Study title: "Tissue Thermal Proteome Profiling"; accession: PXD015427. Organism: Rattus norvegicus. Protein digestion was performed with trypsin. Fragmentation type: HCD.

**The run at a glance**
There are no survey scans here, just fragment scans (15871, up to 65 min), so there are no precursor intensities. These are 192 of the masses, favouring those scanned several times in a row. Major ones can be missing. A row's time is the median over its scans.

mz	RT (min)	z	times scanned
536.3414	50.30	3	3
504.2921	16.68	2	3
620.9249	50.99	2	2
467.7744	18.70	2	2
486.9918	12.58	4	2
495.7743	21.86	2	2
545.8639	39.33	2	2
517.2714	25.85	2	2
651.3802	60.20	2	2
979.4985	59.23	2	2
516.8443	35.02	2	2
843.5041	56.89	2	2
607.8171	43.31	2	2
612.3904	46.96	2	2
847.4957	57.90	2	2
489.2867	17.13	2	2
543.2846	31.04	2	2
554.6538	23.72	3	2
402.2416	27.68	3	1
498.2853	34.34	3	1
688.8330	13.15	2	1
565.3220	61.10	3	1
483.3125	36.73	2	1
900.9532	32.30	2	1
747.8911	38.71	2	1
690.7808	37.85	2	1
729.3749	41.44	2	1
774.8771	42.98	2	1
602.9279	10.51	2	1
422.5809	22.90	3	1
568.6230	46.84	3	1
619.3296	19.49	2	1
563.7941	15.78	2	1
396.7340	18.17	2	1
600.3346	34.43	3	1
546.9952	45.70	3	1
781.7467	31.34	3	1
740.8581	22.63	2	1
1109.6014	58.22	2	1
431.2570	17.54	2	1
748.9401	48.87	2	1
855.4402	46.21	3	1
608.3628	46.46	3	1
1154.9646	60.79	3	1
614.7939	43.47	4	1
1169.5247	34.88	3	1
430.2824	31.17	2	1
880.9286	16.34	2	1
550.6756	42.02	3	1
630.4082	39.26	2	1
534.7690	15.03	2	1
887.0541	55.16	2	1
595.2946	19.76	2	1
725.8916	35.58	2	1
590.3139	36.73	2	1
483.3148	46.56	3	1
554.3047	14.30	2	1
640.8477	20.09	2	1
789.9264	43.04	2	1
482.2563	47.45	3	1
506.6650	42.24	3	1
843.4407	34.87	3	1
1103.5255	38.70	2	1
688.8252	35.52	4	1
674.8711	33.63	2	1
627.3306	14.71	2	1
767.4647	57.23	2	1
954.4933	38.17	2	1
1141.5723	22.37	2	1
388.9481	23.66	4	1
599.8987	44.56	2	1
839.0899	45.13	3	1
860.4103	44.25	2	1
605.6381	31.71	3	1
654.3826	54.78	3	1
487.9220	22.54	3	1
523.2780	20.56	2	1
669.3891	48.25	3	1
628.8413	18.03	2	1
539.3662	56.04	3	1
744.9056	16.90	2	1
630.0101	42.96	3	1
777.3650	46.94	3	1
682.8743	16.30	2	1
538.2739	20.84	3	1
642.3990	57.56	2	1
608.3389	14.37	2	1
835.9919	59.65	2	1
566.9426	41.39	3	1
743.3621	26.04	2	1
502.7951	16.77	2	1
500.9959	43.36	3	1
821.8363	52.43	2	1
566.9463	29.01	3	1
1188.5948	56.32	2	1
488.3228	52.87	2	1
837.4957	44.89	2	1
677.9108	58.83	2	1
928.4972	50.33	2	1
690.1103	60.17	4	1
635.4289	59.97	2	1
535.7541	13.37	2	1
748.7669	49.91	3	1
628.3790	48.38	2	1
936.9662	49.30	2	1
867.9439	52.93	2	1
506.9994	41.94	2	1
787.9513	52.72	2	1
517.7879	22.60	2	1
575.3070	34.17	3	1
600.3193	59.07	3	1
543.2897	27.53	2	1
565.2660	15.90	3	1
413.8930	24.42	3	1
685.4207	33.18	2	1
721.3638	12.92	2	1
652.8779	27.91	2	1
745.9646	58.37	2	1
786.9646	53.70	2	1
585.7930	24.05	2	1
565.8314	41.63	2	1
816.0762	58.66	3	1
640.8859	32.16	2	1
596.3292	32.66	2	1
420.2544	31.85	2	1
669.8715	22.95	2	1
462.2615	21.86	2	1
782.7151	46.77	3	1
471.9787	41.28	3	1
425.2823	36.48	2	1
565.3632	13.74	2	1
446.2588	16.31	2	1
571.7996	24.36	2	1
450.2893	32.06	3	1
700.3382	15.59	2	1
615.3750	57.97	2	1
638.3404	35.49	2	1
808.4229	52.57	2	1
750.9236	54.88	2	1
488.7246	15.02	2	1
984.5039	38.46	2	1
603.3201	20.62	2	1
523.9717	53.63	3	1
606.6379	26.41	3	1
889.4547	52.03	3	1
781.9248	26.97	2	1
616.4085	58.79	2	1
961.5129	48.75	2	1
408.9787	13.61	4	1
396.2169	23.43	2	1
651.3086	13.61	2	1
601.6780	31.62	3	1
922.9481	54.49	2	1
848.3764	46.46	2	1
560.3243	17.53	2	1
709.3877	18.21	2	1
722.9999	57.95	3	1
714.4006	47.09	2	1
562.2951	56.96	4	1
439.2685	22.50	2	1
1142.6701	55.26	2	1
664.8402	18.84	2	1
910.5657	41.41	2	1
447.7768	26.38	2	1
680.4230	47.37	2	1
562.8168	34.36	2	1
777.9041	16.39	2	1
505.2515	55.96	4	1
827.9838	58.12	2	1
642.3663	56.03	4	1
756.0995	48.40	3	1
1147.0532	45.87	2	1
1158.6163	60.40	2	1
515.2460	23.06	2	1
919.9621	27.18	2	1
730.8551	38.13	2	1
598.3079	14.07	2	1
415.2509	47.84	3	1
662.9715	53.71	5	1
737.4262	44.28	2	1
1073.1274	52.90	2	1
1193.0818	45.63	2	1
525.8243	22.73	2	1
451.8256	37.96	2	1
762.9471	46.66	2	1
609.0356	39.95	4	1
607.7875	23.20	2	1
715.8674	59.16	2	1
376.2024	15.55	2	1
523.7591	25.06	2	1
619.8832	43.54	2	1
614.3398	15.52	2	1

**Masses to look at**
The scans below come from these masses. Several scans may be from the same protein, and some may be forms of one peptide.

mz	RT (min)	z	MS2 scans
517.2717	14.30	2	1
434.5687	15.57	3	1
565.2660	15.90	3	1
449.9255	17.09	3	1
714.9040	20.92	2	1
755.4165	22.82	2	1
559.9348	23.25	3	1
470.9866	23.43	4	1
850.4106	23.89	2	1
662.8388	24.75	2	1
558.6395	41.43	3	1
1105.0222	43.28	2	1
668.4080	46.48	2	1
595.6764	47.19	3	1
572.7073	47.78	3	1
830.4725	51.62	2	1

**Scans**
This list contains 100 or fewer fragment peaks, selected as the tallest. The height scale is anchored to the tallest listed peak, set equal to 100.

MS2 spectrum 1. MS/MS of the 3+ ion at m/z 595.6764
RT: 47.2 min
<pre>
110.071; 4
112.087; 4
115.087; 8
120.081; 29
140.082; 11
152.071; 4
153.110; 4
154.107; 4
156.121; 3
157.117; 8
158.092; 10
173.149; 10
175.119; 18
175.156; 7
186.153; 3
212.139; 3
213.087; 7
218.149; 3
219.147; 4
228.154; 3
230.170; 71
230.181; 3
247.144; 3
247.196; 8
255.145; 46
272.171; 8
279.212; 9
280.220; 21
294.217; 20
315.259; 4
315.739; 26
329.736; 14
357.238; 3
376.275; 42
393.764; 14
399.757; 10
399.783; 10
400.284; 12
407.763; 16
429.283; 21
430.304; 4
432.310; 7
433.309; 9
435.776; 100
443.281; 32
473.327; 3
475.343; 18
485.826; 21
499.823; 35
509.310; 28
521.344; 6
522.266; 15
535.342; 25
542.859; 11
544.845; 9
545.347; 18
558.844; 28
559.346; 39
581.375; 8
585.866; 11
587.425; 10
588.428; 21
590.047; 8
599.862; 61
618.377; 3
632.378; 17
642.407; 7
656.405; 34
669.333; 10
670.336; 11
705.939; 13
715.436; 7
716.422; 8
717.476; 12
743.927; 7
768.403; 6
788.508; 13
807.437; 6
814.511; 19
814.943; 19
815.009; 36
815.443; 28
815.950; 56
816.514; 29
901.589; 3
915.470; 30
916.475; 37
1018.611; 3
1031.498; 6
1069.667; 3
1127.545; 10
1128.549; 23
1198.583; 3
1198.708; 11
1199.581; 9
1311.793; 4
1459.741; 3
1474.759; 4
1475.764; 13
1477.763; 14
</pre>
Fragment annotation: -
Candidate peptides: unassigned

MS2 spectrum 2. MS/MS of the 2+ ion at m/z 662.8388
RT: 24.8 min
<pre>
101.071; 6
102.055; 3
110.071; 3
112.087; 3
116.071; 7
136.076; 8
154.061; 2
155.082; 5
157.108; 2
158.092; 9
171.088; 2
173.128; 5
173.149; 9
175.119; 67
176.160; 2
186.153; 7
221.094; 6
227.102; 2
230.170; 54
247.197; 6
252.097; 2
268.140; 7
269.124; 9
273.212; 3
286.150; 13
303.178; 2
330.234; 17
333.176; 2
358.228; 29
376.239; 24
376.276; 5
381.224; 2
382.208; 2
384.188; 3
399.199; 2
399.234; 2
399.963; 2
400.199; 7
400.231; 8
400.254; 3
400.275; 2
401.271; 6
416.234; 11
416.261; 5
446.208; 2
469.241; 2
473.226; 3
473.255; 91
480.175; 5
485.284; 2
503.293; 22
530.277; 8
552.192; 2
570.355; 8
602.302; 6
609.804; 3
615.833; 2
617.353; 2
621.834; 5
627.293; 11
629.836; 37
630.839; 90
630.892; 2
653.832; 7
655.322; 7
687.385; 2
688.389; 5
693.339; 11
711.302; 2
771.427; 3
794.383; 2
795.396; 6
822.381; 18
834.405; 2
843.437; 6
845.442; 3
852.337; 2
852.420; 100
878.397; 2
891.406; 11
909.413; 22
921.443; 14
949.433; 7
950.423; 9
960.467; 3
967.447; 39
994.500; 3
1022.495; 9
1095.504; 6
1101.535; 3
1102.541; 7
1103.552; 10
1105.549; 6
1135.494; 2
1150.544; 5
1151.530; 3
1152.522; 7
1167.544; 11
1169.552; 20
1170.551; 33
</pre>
Fragment annotation: -
Candidate peptides: no reliable match

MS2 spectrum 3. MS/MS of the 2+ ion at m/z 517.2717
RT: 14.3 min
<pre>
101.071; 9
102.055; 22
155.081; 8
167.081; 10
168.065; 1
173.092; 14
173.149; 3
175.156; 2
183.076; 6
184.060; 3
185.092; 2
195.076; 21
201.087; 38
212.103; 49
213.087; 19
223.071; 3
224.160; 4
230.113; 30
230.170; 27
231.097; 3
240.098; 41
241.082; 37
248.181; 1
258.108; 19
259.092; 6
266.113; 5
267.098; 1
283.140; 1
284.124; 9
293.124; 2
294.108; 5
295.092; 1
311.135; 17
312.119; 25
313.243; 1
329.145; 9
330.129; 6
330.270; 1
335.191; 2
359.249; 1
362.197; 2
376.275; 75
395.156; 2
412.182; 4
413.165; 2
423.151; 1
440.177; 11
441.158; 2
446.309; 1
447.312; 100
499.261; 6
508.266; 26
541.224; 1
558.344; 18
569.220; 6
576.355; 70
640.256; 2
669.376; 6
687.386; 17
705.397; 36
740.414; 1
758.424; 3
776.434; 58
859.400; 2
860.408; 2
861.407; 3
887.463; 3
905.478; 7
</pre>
Fragment annotation: {"y1 +K(+229.16)": 376.275, "y2 +A": 447.312, "y3 +E": 576.355, "y4 +E": 705.397, "y5 +A": 776.434, "y6 +E": 905.478, "b2 +QE": 258.108, "b3 +A": 329.145, "y1-NH3": 359.249, "y3-H2O": 558.344, "y4-H2O": 687.386, "y5-H2O": 758.424, "y6-H2O": 887.463, "b2-H2O": 240.098, "b2-NH3": 241.082, "b3-H2O": 311.135, "b3-NH3": 312.119, "b4-H2O": 440.177, "b4-NH3": 441.158, "b5-H2O": 569.220, "b6-H2O": 640.256, "a1": 101.071, "a2": 230.113, "p-H2O^2": 508.266, "internal-EA-CO": 173.092, "internal-EA-H2O": 183.076, "internal-EA": 201.087, "internal-EE-CO": 231.097, "internal-EE": 259.092, "internal-EAE": 330.129, "imm(E)": 102.055, "intact tag": 230.170}
Candidate peptides:
1. QEAEEAK(+229.16) | 0.99
Protein: Moesin (Msn, O35763)

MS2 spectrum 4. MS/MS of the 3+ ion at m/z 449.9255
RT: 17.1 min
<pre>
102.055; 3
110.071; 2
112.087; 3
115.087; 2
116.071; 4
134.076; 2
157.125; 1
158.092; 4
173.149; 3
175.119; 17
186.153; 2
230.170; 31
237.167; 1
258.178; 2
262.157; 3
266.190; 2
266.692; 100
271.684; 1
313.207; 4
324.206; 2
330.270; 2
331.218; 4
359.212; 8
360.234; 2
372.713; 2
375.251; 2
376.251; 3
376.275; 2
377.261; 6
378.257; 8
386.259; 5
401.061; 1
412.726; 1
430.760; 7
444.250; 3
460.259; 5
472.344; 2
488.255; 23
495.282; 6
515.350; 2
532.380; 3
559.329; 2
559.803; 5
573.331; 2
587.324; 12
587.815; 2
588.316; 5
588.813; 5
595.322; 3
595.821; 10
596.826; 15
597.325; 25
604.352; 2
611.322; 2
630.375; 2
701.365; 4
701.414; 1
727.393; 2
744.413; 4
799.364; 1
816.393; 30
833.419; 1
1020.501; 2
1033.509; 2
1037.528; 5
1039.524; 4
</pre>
Fragment annotation: {"y1 +R": 175.119, "y2 +K(+229.16)": 532.380, "y2^2": 266.692, "y3^2 +D": 324.206, "y5^2 +VN": 430.760, "y6^2 +E": 495.282, "b1 +(+229.16)-E": 359.212, "b2 +E": 488.255, "b3 +V": 587.324, "b4 +N": 701.365, "b5 +D": 816.393, "y1-NH3": 158.092, "y2-NH3": 515.350, "y2-NH3^2": 258.178, "y3-NH3": 630.375, "y4-NH3": 744.413, "y4-NH3^2": 372.713, "b5-NH3": 799.364, "a1": 331.218, "a2": 460.259, "a3": 559.329, "p-NH3^3": 444.250, "imm(E)": 102.055, "imm(R-NH3)": 112.087, "intact tag": 230.170}
Candidate peptides:
1. (+229.16)-EEVNDK(+229.16)R | 0.99
Protein: Polycomb complex protein BMI-1 (Bmi1, A0ABZ3NNP3)

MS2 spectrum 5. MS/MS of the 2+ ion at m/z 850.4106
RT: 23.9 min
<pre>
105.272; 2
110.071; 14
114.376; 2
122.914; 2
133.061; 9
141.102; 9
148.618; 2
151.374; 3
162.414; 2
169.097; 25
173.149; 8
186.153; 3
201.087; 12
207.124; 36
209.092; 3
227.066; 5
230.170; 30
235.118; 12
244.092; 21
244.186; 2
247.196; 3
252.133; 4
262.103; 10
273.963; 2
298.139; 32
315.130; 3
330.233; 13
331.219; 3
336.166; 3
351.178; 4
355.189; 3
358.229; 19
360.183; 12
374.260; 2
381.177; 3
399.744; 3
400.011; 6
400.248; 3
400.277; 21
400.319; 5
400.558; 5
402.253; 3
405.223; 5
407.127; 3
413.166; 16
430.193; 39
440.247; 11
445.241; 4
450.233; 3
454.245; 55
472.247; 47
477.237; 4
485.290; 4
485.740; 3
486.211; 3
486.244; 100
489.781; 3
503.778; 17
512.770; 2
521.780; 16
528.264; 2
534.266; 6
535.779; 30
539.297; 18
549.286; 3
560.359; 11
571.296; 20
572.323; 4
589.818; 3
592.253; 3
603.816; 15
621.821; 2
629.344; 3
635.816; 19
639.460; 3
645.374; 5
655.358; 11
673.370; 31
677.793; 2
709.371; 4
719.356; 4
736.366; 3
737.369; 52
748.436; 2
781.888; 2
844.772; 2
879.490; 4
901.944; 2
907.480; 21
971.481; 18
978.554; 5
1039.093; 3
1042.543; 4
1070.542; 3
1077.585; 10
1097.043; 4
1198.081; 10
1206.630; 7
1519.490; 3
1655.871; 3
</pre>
Fragment annotation: {"y1 +N": 133.061, "y2 +E": 262.103, "y4 +PA": 430.193, "b1 +(+229.16)-T": 331.219, "b2 +A": 402.253, "b3 +M(+15.99)": 549.286, "b5 +ST": 737.369, "b7 +PH": 971.481, "b7^2": 486.244, "b8 +V": 1070.542, "b8^2": 535.779, "b9^2 +A": 571.296, "b10^2 +E": 635.816, "y2-H2O": 244.092, "y3-H2O": 315.130, "y4-NH3": 413.166, "b3-CH4SO": 485.290, "b4-CH4SO": 572.323, "b5-CH4SO": 673.370, "b5-H2O": 719.356, "b7-CH4SO": 907.480, "b7-H2O^2": 477.237, "b9-CH4SO": 1077.585, "b10-CH4SO": 1206.630, "a2": 374.260, "a5": 709.371, "internal-AEP": 298.139, "internal-TPH": 336.166, "internal-PHVA": 405.223, "internal-PHVAE": 534.266, "imm(H)": 110.071, "intact tag": 230.170}
Candidate peptides:
1. (+229.16)-TAM(+15.99)STPHVAEPAEN | 0.99
Protein: Moesin (Msn, O35763)

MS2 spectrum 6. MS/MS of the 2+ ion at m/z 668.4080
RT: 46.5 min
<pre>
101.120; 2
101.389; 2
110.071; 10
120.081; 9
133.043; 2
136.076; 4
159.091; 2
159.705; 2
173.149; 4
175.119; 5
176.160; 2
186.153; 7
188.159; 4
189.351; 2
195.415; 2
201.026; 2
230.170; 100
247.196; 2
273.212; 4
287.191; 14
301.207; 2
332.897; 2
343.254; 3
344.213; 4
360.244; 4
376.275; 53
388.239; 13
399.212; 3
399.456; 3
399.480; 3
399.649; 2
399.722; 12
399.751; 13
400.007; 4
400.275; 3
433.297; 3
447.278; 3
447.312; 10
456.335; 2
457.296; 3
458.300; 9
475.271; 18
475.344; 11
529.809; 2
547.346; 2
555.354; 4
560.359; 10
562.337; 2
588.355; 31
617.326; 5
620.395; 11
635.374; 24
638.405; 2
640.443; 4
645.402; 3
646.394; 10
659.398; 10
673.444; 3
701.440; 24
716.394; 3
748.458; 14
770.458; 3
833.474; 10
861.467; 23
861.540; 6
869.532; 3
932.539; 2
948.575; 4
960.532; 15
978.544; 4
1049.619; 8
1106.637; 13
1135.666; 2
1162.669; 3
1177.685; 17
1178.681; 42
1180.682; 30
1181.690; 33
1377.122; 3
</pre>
Fragment annotation: {"y1 +K(+229.16)": 376.275, "y2 +V": 475.344, "y3 +C(+57.02)": 635.374, "y4 +L": 748.458, "y5 +L": 861.540, "y6 +S": 948.575, "y7 +T": 1049.619, "b1 +(+229.16)-G": 287.191, "b2 +T": 388.239, "b3 +S": 475.271, "b4 +L": 588.355, "b5 +L": 701.440, "b6 +C(+57.02)": 861.467, "b7 +V": 960.532, "a2": 360.244, "a3": 447.278, "a4": 560.359, "a5": 673.444, "a6": 833.474, "a7": 932.539, "p-H2O^2": 659.398, "imm(C(cam))": 133.043, "intact tag": 230.170}
Candidate peptides:
1. (+229.16)-GTSLLC(+57.02)VK(+229.16) | 0.99
Protein: Endosialin (Cd248, A6HZ21)

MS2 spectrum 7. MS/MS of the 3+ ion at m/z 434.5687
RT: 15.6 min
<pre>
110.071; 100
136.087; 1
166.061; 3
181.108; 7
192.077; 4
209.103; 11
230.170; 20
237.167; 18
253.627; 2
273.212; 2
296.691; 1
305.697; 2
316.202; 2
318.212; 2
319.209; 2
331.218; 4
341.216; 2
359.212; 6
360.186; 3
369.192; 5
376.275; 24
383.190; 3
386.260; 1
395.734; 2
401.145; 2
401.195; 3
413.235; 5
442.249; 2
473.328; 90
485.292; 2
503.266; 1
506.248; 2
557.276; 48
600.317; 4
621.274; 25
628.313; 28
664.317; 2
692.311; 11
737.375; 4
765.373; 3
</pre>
Fragment annotation: {"y1 +K(+229.16)": 376.275, "y2 +P": 473.328, "y2^2": 237.167, "y3^2 +H": 305.697, "y4^2 +A": 341.216, "b1 +(+229.16)-E": 359.212, "b2 +M(+15.99)": 506.248, "b3 +D": 621.274, "b4 +A": 692.311, "b2-CH4SO": 442.249, "b3-CH4SO": 557.276, "b4-CH4SO": 628.313, "b5-CH4SO": 765.373, "a1": 331.218, "a4": 664.317, "p-CH4SO^3": 413.235, "internal-AH-CO": 181.108, "internal-AH": 209.103, "imm(H)": 110.071, "intact tag": 230.170}
Candidate peptides:
1. (+229.16)-EM(+15.99)DAHPK(+229.16) | 0.99
Protein: LIM domain-containing protein 1 (Limd1, B5DEH0)

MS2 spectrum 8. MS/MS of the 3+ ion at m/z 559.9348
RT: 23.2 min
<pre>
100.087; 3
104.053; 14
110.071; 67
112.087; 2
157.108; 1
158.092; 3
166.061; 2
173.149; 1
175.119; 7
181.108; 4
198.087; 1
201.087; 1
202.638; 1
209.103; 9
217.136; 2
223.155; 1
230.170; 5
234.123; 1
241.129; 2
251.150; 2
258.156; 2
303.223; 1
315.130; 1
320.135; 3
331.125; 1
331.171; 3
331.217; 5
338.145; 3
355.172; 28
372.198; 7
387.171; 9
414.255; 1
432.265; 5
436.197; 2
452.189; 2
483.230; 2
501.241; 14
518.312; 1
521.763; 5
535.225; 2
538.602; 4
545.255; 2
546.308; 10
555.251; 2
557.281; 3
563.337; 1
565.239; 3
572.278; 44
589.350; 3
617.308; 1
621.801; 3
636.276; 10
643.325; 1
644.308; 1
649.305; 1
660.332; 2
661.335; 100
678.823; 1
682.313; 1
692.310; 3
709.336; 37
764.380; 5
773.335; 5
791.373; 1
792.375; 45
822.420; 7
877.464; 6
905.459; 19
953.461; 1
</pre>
Fragment annotation: {"y1 +R": 175.119, "y3 +NM(+15.99)": 436.197, "y4 +E": 565.239, "y5 +A": 636.276, "y6 +H": 773.335, "y6^2": 387.171, "b1 +(+229.16)-T": 331.217, "b2 +T": 432.265, "b3 +N": 546.308, "b4 +D": 661.335, "b5 +M": 792.375, "b6 +I": 905.459, "b7^2 +H": 521.763, "b8^2 +A": 557.281, "b9^2 +E": 621.801, "b10^2 +N": 678.823, "y1-H2O": 157.108, "y1-NH3": 158.092, "y2-CH4SO": 258.156, "y3-CH4SO": 372.198, "y4-CH4SO": 501.241, "y5-CH4SO": 572.278, "y6-CH4SO": 709.336, "y6-CH4SO^2": 355.172, "y7-CH4SO": 822.420, "y8-CH4SO": 953.461, "b2-H2O": 414.255, "b4-H2O": 643.325, "b4-NH3": 644.308, "a1": 303.223, "a3": 518.312, "a5": 764.380, "a6": 877.464, "p-CH4SO^3": 538.602, "internal-HA-CO": 181.108, "internal-AE": 201.087, "internal-HA": 209.103, "internal-IH-CO": 223.155, "internal-IH": 251.150, "internal-AEN": 315.130, "internal-HAE-H2O": 320.135, "internal-TND": 331.125, "internal-HAE": 338.145, "internal-HAEN": 452.189, "imm(M)": 104.053, "imm(H)": 110.071, "imm(R-NH3)": 112.087, "intact tag": 230.170}
Candidate peptides:
1. (+229.16)-TTNDMIHAENM(+15.99)R | 0.99
Protein: Moesin (Msn, O35763)

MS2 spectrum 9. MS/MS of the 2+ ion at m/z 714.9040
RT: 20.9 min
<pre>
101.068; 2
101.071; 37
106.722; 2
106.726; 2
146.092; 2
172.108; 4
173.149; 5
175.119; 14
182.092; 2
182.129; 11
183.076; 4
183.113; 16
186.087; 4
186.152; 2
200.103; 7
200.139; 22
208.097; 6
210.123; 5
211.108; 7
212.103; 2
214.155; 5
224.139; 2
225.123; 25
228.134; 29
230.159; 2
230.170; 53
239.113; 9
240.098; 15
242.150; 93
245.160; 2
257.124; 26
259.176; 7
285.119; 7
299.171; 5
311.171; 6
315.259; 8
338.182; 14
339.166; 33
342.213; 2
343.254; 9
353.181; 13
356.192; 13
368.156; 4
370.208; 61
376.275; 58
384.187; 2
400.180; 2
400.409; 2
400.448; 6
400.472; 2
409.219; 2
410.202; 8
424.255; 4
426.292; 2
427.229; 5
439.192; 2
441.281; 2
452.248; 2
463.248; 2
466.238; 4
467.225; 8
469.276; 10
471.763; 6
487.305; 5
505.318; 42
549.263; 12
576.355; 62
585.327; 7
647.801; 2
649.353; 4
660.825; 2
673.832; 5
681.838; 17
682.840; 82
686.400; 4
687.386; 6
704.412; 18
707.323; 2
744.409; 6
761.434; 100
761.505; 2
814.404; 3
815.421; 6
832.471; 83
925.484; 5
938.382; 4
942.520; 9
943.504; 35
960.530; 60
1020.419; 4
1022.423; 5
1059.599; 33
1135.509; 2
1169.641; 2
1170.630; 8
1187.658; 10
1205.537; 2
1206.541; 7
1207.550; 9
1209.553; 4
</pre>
Fragment annotation: {"y1 +K(+229.16)": 376.275, "y2 +E": 505.318, "y3 +A": 576.355, "y4 +Q": 704.412, "y5 +G": 761.434, "y6 +A": 832.471, "y7 +Q": 960.530, "y8 +V": 1059.599, "y9 +Q": 1187.658, "b2 +LQ": 242.150, "b3 +Q": 370.208, "b4 +V": 469.276, "y2-H2O": 487.305, "y4-H2O": 686.400, "y4-NH3": 687.386, "y5-NH3": 744.409, "y7-H2O": 942.520, "y7-NH3": 943.504, "y7-H2O^2": 471.763, "y9-H2O": 1169.641, "y9-NH3": 1170.630, "y9-H2O^2": 585.327, "y10-H2O^2": 649.353, "b2-H2O": 224.139, "b2-NH3": 225.123, "b3-NH3": 353.181, "b4-NH3": 452.248, "a2": 214.155, "a3": 342.213, "a4": 441.281, "internal-QA-CO": 172.108, "internal-GQ": 186.087, "internal-QA": 200.103, "internal-QV-CO": 200.139, "internal-QV": 228.134, "internal-QQ": 257.124, "internal-VQA": 299.171, "internal-QQV": 356.192, "internal-QVQA": 427.229, "imm(Q)": 101.071, "intact tag": 230.170}
Candidate peptides:
1. LQQVQAGQAEK(+229.16) | 0.99
Protein: Phenylalanine--tRNA ligase alpha subunit (Syce2, A0ABK0L757)

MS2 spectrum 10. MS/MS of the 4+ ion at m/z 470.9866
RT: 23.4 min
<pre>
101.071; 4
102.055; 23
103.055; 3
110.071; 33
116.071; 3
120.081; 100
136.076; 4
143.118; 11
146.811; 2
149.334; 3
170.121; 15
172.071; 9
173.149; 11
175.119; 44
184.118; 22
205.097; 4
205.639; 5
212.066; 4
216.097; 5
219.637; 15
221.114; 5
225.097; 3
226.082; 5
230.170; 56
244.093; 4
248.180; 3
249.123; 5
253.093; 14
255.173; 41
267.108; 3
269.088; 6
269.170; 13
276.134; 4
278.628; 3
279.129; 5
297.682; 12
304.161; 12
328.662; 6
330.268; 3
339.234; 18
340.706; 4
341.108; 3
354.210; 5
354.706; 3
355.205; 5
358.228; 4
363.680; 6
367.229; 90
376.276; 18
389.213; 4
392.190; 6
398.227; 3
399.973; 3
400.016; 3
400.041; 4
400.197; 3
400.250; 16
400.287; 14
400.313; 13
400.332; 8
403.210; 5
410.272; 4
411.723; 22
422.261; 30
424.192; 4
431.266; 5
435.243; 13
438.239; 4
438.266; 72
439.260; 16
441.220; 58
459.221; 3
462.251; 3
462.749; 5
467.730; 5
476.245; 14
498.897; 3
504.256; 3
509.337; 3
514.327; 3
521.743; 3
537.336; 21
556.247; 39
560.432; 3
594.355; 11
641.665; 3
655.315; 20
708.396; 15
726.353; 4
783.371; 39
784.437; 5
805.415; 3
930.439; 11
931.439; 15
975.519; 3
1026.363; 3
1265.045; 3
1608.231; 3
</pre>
Fragment annotation: {"y1 +R": 175.119, "y2 +E": 304.161, "y3 +H": 441.220, "y3^2": 221.114, "y4 +D": 556.247, "y4^2": 278.628, "y5 +V": 655.315, "y6 +A": 726.353, "y6^2": 363.680, "y7 +G": 783.371, "y7^2": 392.190, "y8 +F": 930.439, "b1 +(+229.16)-H": 367.229, "b1^2": 184.118, "b2 +A": 438.266, "b2^2": 219.637, "b3 +V": 537.336, "b3^2": 269.170, "b4 +G": 594.355, "b4^2": 297.682, "b5 +N": 708.396, "b5^2": 354.706, "b6^2 +N": 411.723, "b7^2 +E": 476.245, "y3-NH3": 424.192, "b6-NH3": 805.415, "b6-NH3^2": 403.210, "b7-NH3^2": 467.730, "a1": 339.234, "a2": 410.272, "a3": 509.337, "internal-GN": 172.071, "internal-FG": 205.097, "internal-NE-CO": 216.097, "internal-DH-CO": 225.097, "internal-NE-H2O": 226.082, "internal-NE": 244.093, "internal-DH": 253.093, "internal-HE": 267.108, "internal-FGA": 276.134, "imm(E)": 102.055, "imm(H)": 110.071, "imm(F)": 120.081, "intact tag": 230.170}
Candidate peptides:
1. (+229.16)-HAVGNNEFGAVDHER | 0.99
Protein: [Pyruvate dehydrogenase [acetyl-transferring]]-phosphatase 1, mitochondrial (Pdp1, O88483)

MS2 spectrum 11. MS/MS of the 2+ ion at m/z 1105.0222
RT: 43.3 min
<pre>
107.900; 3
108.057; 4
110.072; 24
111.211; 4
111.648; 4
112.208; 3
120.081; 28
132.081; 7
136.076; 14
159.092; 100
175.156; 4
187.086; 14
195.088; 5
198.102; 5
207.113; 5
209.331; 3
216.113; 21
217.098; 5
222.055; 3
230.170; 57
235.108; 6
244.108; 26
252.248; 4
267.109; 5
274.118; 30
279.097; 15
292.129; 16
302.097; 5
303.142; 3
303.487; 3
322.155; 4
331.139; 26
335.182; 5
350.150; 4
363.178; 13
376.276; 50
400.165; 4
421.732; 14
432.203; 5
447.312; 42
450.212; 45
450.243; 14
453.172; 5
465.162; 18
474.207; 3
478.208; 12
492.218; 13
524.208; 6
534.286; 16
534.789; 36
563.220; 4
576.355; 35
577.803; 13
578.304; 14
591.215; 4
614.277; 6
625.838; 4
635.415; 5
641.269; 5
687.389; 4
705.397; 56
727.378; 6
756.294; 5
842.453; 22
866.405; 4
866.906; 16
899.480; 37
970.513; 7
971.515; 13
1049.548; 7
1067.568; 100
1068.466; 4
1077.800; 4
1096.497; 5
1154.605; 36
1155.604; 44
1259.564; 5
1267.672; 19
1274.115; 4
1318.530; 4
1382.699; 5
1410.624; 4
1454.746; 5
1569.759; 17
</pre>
Fragment annotation: {"y1 +K(+229.16)": 376.276, "y2 +A": 447.312, "y3 +E": 576.355, "y4 +E": 705.397, "y5 +H": 842.453, "y6 +G": 899.480, "y7 +A": 970.513, "y8 +P": 1067.568, "y9 +S": 1154.605, "y9^2": 577.803, "y10 +L": 1267.672, "y11 +D": 1382.699, "y12^2 +A": 727.378, "b2 +FS": 235.108, "b3 +G": 292.129, "b4 +W": 478.208, "b5 +Y": 641.269, "b6 +D": 756.294, "y4-H2O": 687.389, "y8-H2O": 1049.548, "y10-NH3^2": 625.838, "b2-H2O": 217.098, "b3-H2O": 274.118, "a2": 207.113, "a4": 450.212, "p-NH3^2": 1096.497, "internal-GH": 195.088, "internal-GW-CO": 216.113, "internal-GW": 244.108, "internal-HE": 267.109, "internal-YD": 279.097, "internal-DAD": 302.097, "internal-WY-CO": 322.155, "internal-SGW": 331.139, "internal-WY": 350.150, "internal-PAGH": 363.178, "internal-GHEE": 453.172, "internal-YDAD": 465.162, "internal-PAGHE": 492.218, "imm(H)": 110.072, "imm(F)": 120.081, "imm(Y)": 136.076, "imm(W)": 159.092, "intact tag": 230.170, "y9^2 isotope": 578.304, "y9 isotope": 1155.604}
Candidate peptides:
1. FSGWYDADLSPAGHEEAK(+229.16) | 0.99
Protein: Phosphoglycerate mutase 1 (Pgam1, P25113)

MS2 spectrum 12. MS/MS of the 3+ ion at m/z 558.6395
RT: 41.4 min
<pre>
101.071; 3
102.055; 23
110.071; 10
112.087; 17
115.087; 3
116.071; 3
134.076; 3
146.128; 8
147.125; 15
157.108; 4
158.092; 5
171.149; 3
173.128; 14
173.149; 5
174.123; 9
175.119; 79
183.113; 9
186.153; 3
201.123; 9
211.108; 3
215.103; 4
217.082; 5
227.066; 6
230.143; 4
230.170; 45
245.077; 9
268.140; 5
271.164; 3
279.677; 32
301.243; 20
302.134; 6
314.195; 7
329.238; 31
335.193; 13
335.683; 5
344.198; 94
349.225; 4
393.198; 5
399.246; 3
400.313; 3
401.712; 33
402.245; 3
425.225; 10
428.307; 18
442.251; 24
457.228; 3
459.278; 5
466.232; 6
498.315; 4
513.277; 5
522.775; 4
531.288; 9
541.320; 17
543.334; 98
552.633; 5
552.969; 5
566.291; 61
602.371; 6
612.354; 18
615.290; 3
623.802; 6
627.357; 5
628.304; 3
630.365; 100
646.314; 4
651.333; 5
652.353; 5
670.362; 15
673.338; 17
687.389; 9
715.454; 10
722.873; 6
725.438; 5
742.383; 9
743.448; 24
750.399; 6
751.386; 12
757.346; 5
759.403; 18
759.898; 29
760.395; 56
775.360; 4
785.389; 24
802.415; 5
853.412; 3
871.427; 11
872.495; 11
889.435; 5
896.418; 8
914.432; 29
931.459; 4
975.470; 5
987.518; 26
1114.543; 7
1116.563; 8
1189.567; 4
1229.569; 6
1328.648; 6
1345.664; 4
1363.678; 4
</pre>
Fragment annotation: {"y1 +R": 175.119, "y3 +QR": 459.278, "y3^2": 230.143, "y4^2 +V": 279.677, "y5 +E": 687.389, "y5^2": 344.198, "y6 +D": 802.415, "y6^2": 401.712, "y7 +E": 931.459, "y7^2": 466.232, "y8^2 +I": 522.775, "y9^2 +S": 566.291, "y10^2 +D": 623.802, "y11 +V": 1345.664, "y11^2": 673.338, "b1 +(+229.16)-V": 329.238, "b2 +V": 428.307, "b3 +D": 543.334, "b4 +S": 630.365, "b5 +I": 743.448, "b6 +E": 872.495, "b7 +D": 987.518, "b8 +E": 1116.563, "b11^2 +VQR": 750.399, "y1-H2O": 157.108, "y1-NH3": 158.092, "y2-NH3": 314.195, "y3-NH3": 442.251, "y4-NH3": 541.320, "y4-NH3^2": 271.164, "y5-NH3": 670.362, "y5-H2O^2": 335.193, "y5-NH3^2": 335.683, "y6-NH3": 785.389, "y6-NH3^2": 393.198, "y7-NH3": 914.432, "y7-H2O^2": 457.228, "y9-NH3": 1114.543, "y10-NH3": 1229.569, "y10-NH3^2": 615.290, "y11-NH3": 1328.648, "b4-H2O": 612.354, "b5-H2O": 725.438, "a1": 301.243, "a2": 400.313, "a4": 602.371, "a5": 715.454, "p-H2O^3": 552.633, "internal-SI-CO": 173.128, "internal-SI-H2O": 183.113, "internal-SI": 201.123, "internal-VD": 215.103, "internal-ED-CO": 217.082, "internal-ED-H2O": 227.066, "internal-ED": 245.077, "internal-VDS": 302.134, "internal-EVQR": 513.277, "imm(Q)": 101.071, "imm(E)": 102.055, "imm(R-NH3)": 112.087, "intact tag": 230.170, "p-H2O^3 isotope": 552.969}
Candidate peptides:
1. (+229.16)-VVDSIEDEVQRR | 0.99
Protein: Phenylalanine--tRNA ligase alpha subunit (Syce2, A0ABK0L757)

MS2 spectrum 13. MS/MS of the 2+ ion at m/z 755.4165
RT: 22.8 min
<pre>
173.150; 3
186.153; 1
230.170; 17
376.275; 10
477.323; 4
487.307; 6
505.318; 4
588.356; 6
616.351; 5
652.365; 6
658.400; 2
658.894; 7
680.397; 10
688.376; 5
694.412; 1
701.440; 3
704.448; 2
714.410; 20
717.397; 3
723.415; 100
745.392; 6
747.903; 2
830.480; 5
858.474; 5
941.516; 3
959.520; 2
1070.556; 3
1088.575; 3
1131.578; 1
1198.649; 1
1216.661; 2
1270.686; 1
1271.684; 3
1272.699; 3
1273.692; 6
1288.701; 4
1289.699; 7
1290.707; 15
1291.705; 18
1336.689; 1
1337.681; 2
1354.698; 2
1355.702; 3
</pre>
Fragment annotation: {"y1 +K(+229.16)": 376.275, "y2 +E": 505.318, "b2 +EK(+229.16)": 487.307, "b3 +E": 616.351, "b4 +E": 745.392, "b5 +L": 858.474, "y4-CH4SO": 701.440, "y6-CH4SO": 959.520, "b6-CH4SO": 941.516, "b7-CH4SO": 1070.556, "a3": 588.356, "a4": 717.397, "a5": 830.480, "p-CH4SO^2": 723.415, "intact tag": 230.170}
Candidate peptides:
1. EK(+229.16)EELM(+15.99)EK(+229.16) | 0.90
Protein: Moesin (Msn, O35763)

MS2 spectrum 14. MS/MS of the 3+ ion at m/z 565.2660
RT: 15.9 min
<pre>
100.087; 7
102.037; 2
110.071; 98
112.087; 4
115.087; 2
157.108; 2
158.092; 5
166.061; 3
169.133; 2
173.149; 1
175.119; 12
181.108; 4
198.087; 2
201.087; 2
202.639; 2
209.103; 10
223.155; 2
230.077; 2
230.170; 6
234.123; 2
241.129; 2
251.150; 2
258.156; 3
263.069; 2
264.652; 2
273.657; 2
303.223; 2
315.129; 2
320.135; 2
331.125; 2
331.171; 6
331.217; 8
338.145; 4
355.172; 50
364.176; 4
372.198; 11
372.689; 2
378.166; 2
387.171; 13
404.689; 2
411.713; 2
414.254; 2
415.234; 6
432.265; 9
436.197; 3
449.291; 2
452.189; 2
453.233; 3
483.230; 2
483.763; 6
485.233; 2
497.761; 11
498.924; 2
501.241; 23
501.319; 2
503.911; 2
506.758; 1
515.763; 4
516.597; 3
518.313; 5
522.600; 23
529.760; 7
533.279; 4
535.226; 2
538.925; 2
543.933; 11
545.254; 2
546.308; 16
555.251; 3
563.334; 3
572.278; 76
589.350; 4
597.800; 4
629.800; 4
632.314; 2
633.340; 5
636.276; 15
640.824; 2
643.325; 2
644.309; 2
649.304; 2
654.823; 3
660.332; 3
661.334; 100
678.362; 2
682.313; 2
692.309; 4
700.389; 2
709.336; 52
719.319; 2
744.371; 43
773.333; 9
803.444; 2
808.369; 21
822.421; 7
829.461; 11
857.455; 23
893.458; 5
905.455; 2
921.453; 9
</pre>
Compared with scan 8, the neutral mass is about 15.99 Da heavier. The peaks in common include that scan's b2, b3, b4, y1, y3, y5, y6 and y6^2. Moved by the same mass, divided by the ion's charge: scan 8's b5 to 808.369, b6 to 921.453, b7^2 to 529.760, b9^2 to 629.800.
Fragment annotation: {"y1 +R": 175.119, "y3 +NM(+15.99)": 436.197, "y5 +AE": 636.276, "y6 +H": 773.333, "y6^2": 387.171, "b1 +(+229.16)-T": 331.217, "b2 +T": 432.265, "b3 +N": 546.308, "b4 +D": 661.334, "b5 +M(+15.99)": 808.369, "b6 +I": 921.453, "b7^2 +H": 529.760, "b9^2 +AE": 629.800, "y1-H2O": 157.108, "y1-NH3": 158.092, "y2-CH4SO": 258.156, "y3-CH4SO": 372.198, "y4-CH4SO": 501.241, "y5-CH4SO": 572.278, "y6-CH4SO": 709.336, "y6-CH4SO^2": 355.172, "y6-H2O^2": 378.166, "y7-CH4SO": 822.421, "b2-H2O": 414.254, "b4-H2O": 643.325, "b4-NH3": 644.309, "b5-CH4SO": 744.371, "b6-CH4SO": 857.455, "a1": 303.223, "a3": 518.313, "a4": 633.340, "a6": 893.458, "p-CH4SO^3": 543.933, "internal-AEN": 315.129, "internal-HAE-H2O": 320.135, "internal-TND": 331.125, "internal-HAE": 338.145, "internal-HAEN": 452.189, "imm(H)": 110.071, "imm(R-NH3)": 112.087, "intact tag": 230.170}
Candidate peptides:
1. (+229.16)-TTNDM(+15.99)IHAENM(+15.99)R | 0.99
Protein: Moesin (Msn, O35763)

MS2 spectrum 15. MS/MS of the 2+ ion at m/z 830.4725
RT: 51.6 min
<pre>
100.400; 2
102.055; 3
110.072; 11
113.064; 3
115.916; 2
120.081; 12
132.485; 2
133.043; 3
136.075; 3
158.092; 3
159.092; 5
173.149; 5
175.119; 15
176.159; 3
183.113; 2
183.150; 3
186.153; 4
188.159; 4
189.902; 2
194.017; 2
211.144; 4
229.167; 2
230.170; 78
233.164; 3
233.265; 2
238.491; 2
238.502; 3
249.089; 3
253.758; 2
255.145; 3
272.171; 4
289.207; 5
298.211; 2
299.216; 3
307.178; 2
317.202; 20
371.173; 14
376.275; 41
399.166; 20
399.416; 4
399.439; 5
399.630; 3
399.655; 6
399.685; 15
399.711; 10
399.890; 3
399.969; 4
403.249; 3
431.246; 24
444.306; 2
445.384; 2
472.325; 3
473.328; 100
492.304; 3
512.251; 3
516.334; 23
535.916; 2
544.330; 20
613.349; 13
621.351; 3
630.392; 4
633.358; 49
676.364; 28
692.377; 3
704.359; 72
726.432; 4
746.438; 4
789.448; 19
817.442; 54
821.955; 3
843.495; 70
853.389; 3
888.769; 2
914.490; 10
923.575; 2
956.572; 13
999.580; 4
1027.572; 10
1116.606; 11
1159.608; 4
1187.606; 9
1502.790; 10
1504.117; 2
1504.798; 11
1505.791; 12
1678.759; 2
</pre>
Fragment annotation: {"y1 +K(+229.16)": 376.275, "y2 +P": 473.328, "y3 +C(+57.02)": 633.358, "y4 +I": 746.438, "y5 +P": 843.495, "y6 +L": 956.572, "y7 +C(+57.02)": 1116.606, "b1 +(+229.16)-S": 317.202, "b2 +N": 431.246, "b3 +L": 544.330, "b4 +C(+57.02)": 704.359, "b5 +L": 817.442, "b6 +P": 914.490, "b7 +I": 1027.572, "b8 +C(+57.02)": 1187.606, "a1": 289.207, "a2": 403.249, "a3": 516.334, "a4": 676.364, "a5": 789.448, "a7": 999.580, "a8": 1159.608, "p-NH3^2": 821.955, "internal-LP-CO": 183.150, "internal-LP": 211.144, "internal-C(+57.02)LP": 371.173, "imm(C(cam))": 133.043, "intact tag": 230.170}
Candidate peptides:
1. (+229.16)-SNLC(+57.02)LPIC(+57.02)PK(+229.16) | 0.99
Protein: RCG59507 (Ly6c, A0A0G2K4Z4)

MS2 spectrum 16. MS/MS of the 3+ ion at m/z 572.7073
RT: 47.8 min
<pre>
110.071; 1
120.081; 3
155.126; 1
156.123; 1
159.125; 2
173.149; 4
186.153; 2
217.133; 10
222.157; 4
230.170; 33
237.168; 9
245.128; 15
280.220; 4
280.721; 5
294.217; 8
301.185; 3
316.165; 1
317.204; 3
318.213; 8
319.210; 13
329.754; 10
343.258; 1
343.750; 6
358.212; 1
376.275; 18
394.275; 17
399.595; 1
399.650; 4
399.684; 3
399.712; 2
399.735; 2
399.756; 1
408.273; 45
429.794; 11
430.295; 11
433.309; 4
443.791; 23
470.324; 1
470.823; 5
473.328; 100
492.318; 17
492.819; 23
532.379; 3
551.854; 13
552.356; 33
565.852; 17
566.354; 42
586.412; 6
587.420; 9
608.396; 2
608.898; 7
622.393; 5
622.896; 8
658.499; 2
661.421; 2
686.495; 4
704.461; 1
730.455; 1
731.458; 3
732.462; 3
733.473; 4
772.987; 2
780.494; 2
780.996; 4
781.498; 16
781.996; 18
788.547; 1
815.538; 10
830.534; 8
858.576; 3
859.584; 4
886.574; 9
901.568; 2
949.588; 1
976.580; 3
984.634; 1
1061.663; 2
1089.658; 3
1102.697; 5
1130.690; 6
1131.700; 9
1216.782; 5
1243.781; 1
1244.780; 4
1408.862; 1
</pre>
Fragment annotation: {"y1 +K(+229.16)": 376.275, "y2 +P": 473.328, "y2^2": 237.168, "y3 +I": 586.412, "y4 +F": 733.473, "y5 +P": 830.534, "y6 +A": 901.568, "b1^2 +(+229.16)-K(+229.16)": 294.217, "b2 +V": 686.495, "b2^2": 343.750, "b3 +E": 815.538, "b3^2": 408.273, "b4 +A": 886.574, "b4^2": 443.791, "b5^2 +P": 492.318, "b6 +F": 1130.690, "b6^2": 565.852, "b7 +I": 1243.781, "b7^2": 622.393, "b3-NH3^2": 399.756, "a2": 658.499, "a4": 858.576, "a6": 1102.697, "internal-PF-CO": 217.133, "internal-PF": 245.128, "internal-APF": 316.165, "internal-PFI": 358.212, "imm(F)": 120.081, "intact tag": 230.170, "b7^2 isotope": 622.896}
Candidate peptides:
1. (+229.16)-K(+229.16)VEAPFIPK(+229.16) | 0.99
Protein: cAMP-dependent protein kinase catalytic subunit alpha (Prkaca, P27791) (or a close relative)

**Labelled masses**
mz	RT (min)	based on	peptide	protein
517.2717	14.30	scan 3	QEAEEAK(+229.16)	Msn
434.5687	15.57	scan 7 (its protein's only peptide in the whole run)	(+229.16)-EM(+15.99)DAHPK(+229.16)	Limd1 (rests on one peptide)
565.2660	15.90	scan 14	(+229.16)-TTNDM(+15.99)IHAENM(+15.99)R	Msn
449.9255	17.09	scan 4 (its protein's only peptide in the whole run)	(+229.16)-EEVNDK(+229.16)R	Bmi1 (rests on one peptide)
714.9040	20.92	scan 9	LQQVQAGQAEK(+229.16)	Syce2
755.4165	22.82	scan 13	EK(+229.16)EELM(+15.99)EK(+229.16)	Msn
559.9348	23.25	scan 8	(+229.16)-TTNDMIHAENM(+15.99)R	Msn
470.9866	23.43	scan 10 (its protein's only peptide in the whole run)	(+229.16)-HAVGNNEFGAVDHER	Pdp1 (rests on one peptide)
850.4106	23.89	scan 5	(+229.16)-TAM(+15.99)STPHVAEPAEN	Msn
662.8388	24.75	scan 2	unknown	-
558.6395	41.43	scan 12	(+229.16)-VVDSIEDEVQRR	Syce2
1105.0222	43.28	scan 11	FSGWYDADLSPAGHEEAK(+229.16)	Pgam1
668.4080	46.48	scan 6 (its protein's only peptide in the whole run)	(+229.16)-GTSLLC(+57.02)VK(+229.16)	Cd248 (rests on one peptide)
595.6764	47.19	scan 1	unknown	-
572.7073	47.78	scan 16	(+229.16)-K(+229.16)VEAPFIPK(+229.16)	Prkaca (or a close relative)
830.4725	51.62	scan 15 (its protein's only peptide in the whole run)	(+229.16)-SNLC(+57.02)LPIC(+57.02)PK(+229.16)	Ly6c (rests on one peptide)

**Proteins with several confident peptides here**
- Scans 3, 5, 8, 13 and 14: 4 peptides of Moesin (Msn, O35763). These scans cover residues 343-350, 394-400, 465-478 and 539-550 of its 577 residues.
- Scans 9 and 12: 2 peptides of Phenylalanine--tRNA ligase alpha subunit (Syce2, A0ABK0L757). These scans cover residues 128-150 of its 591 residues.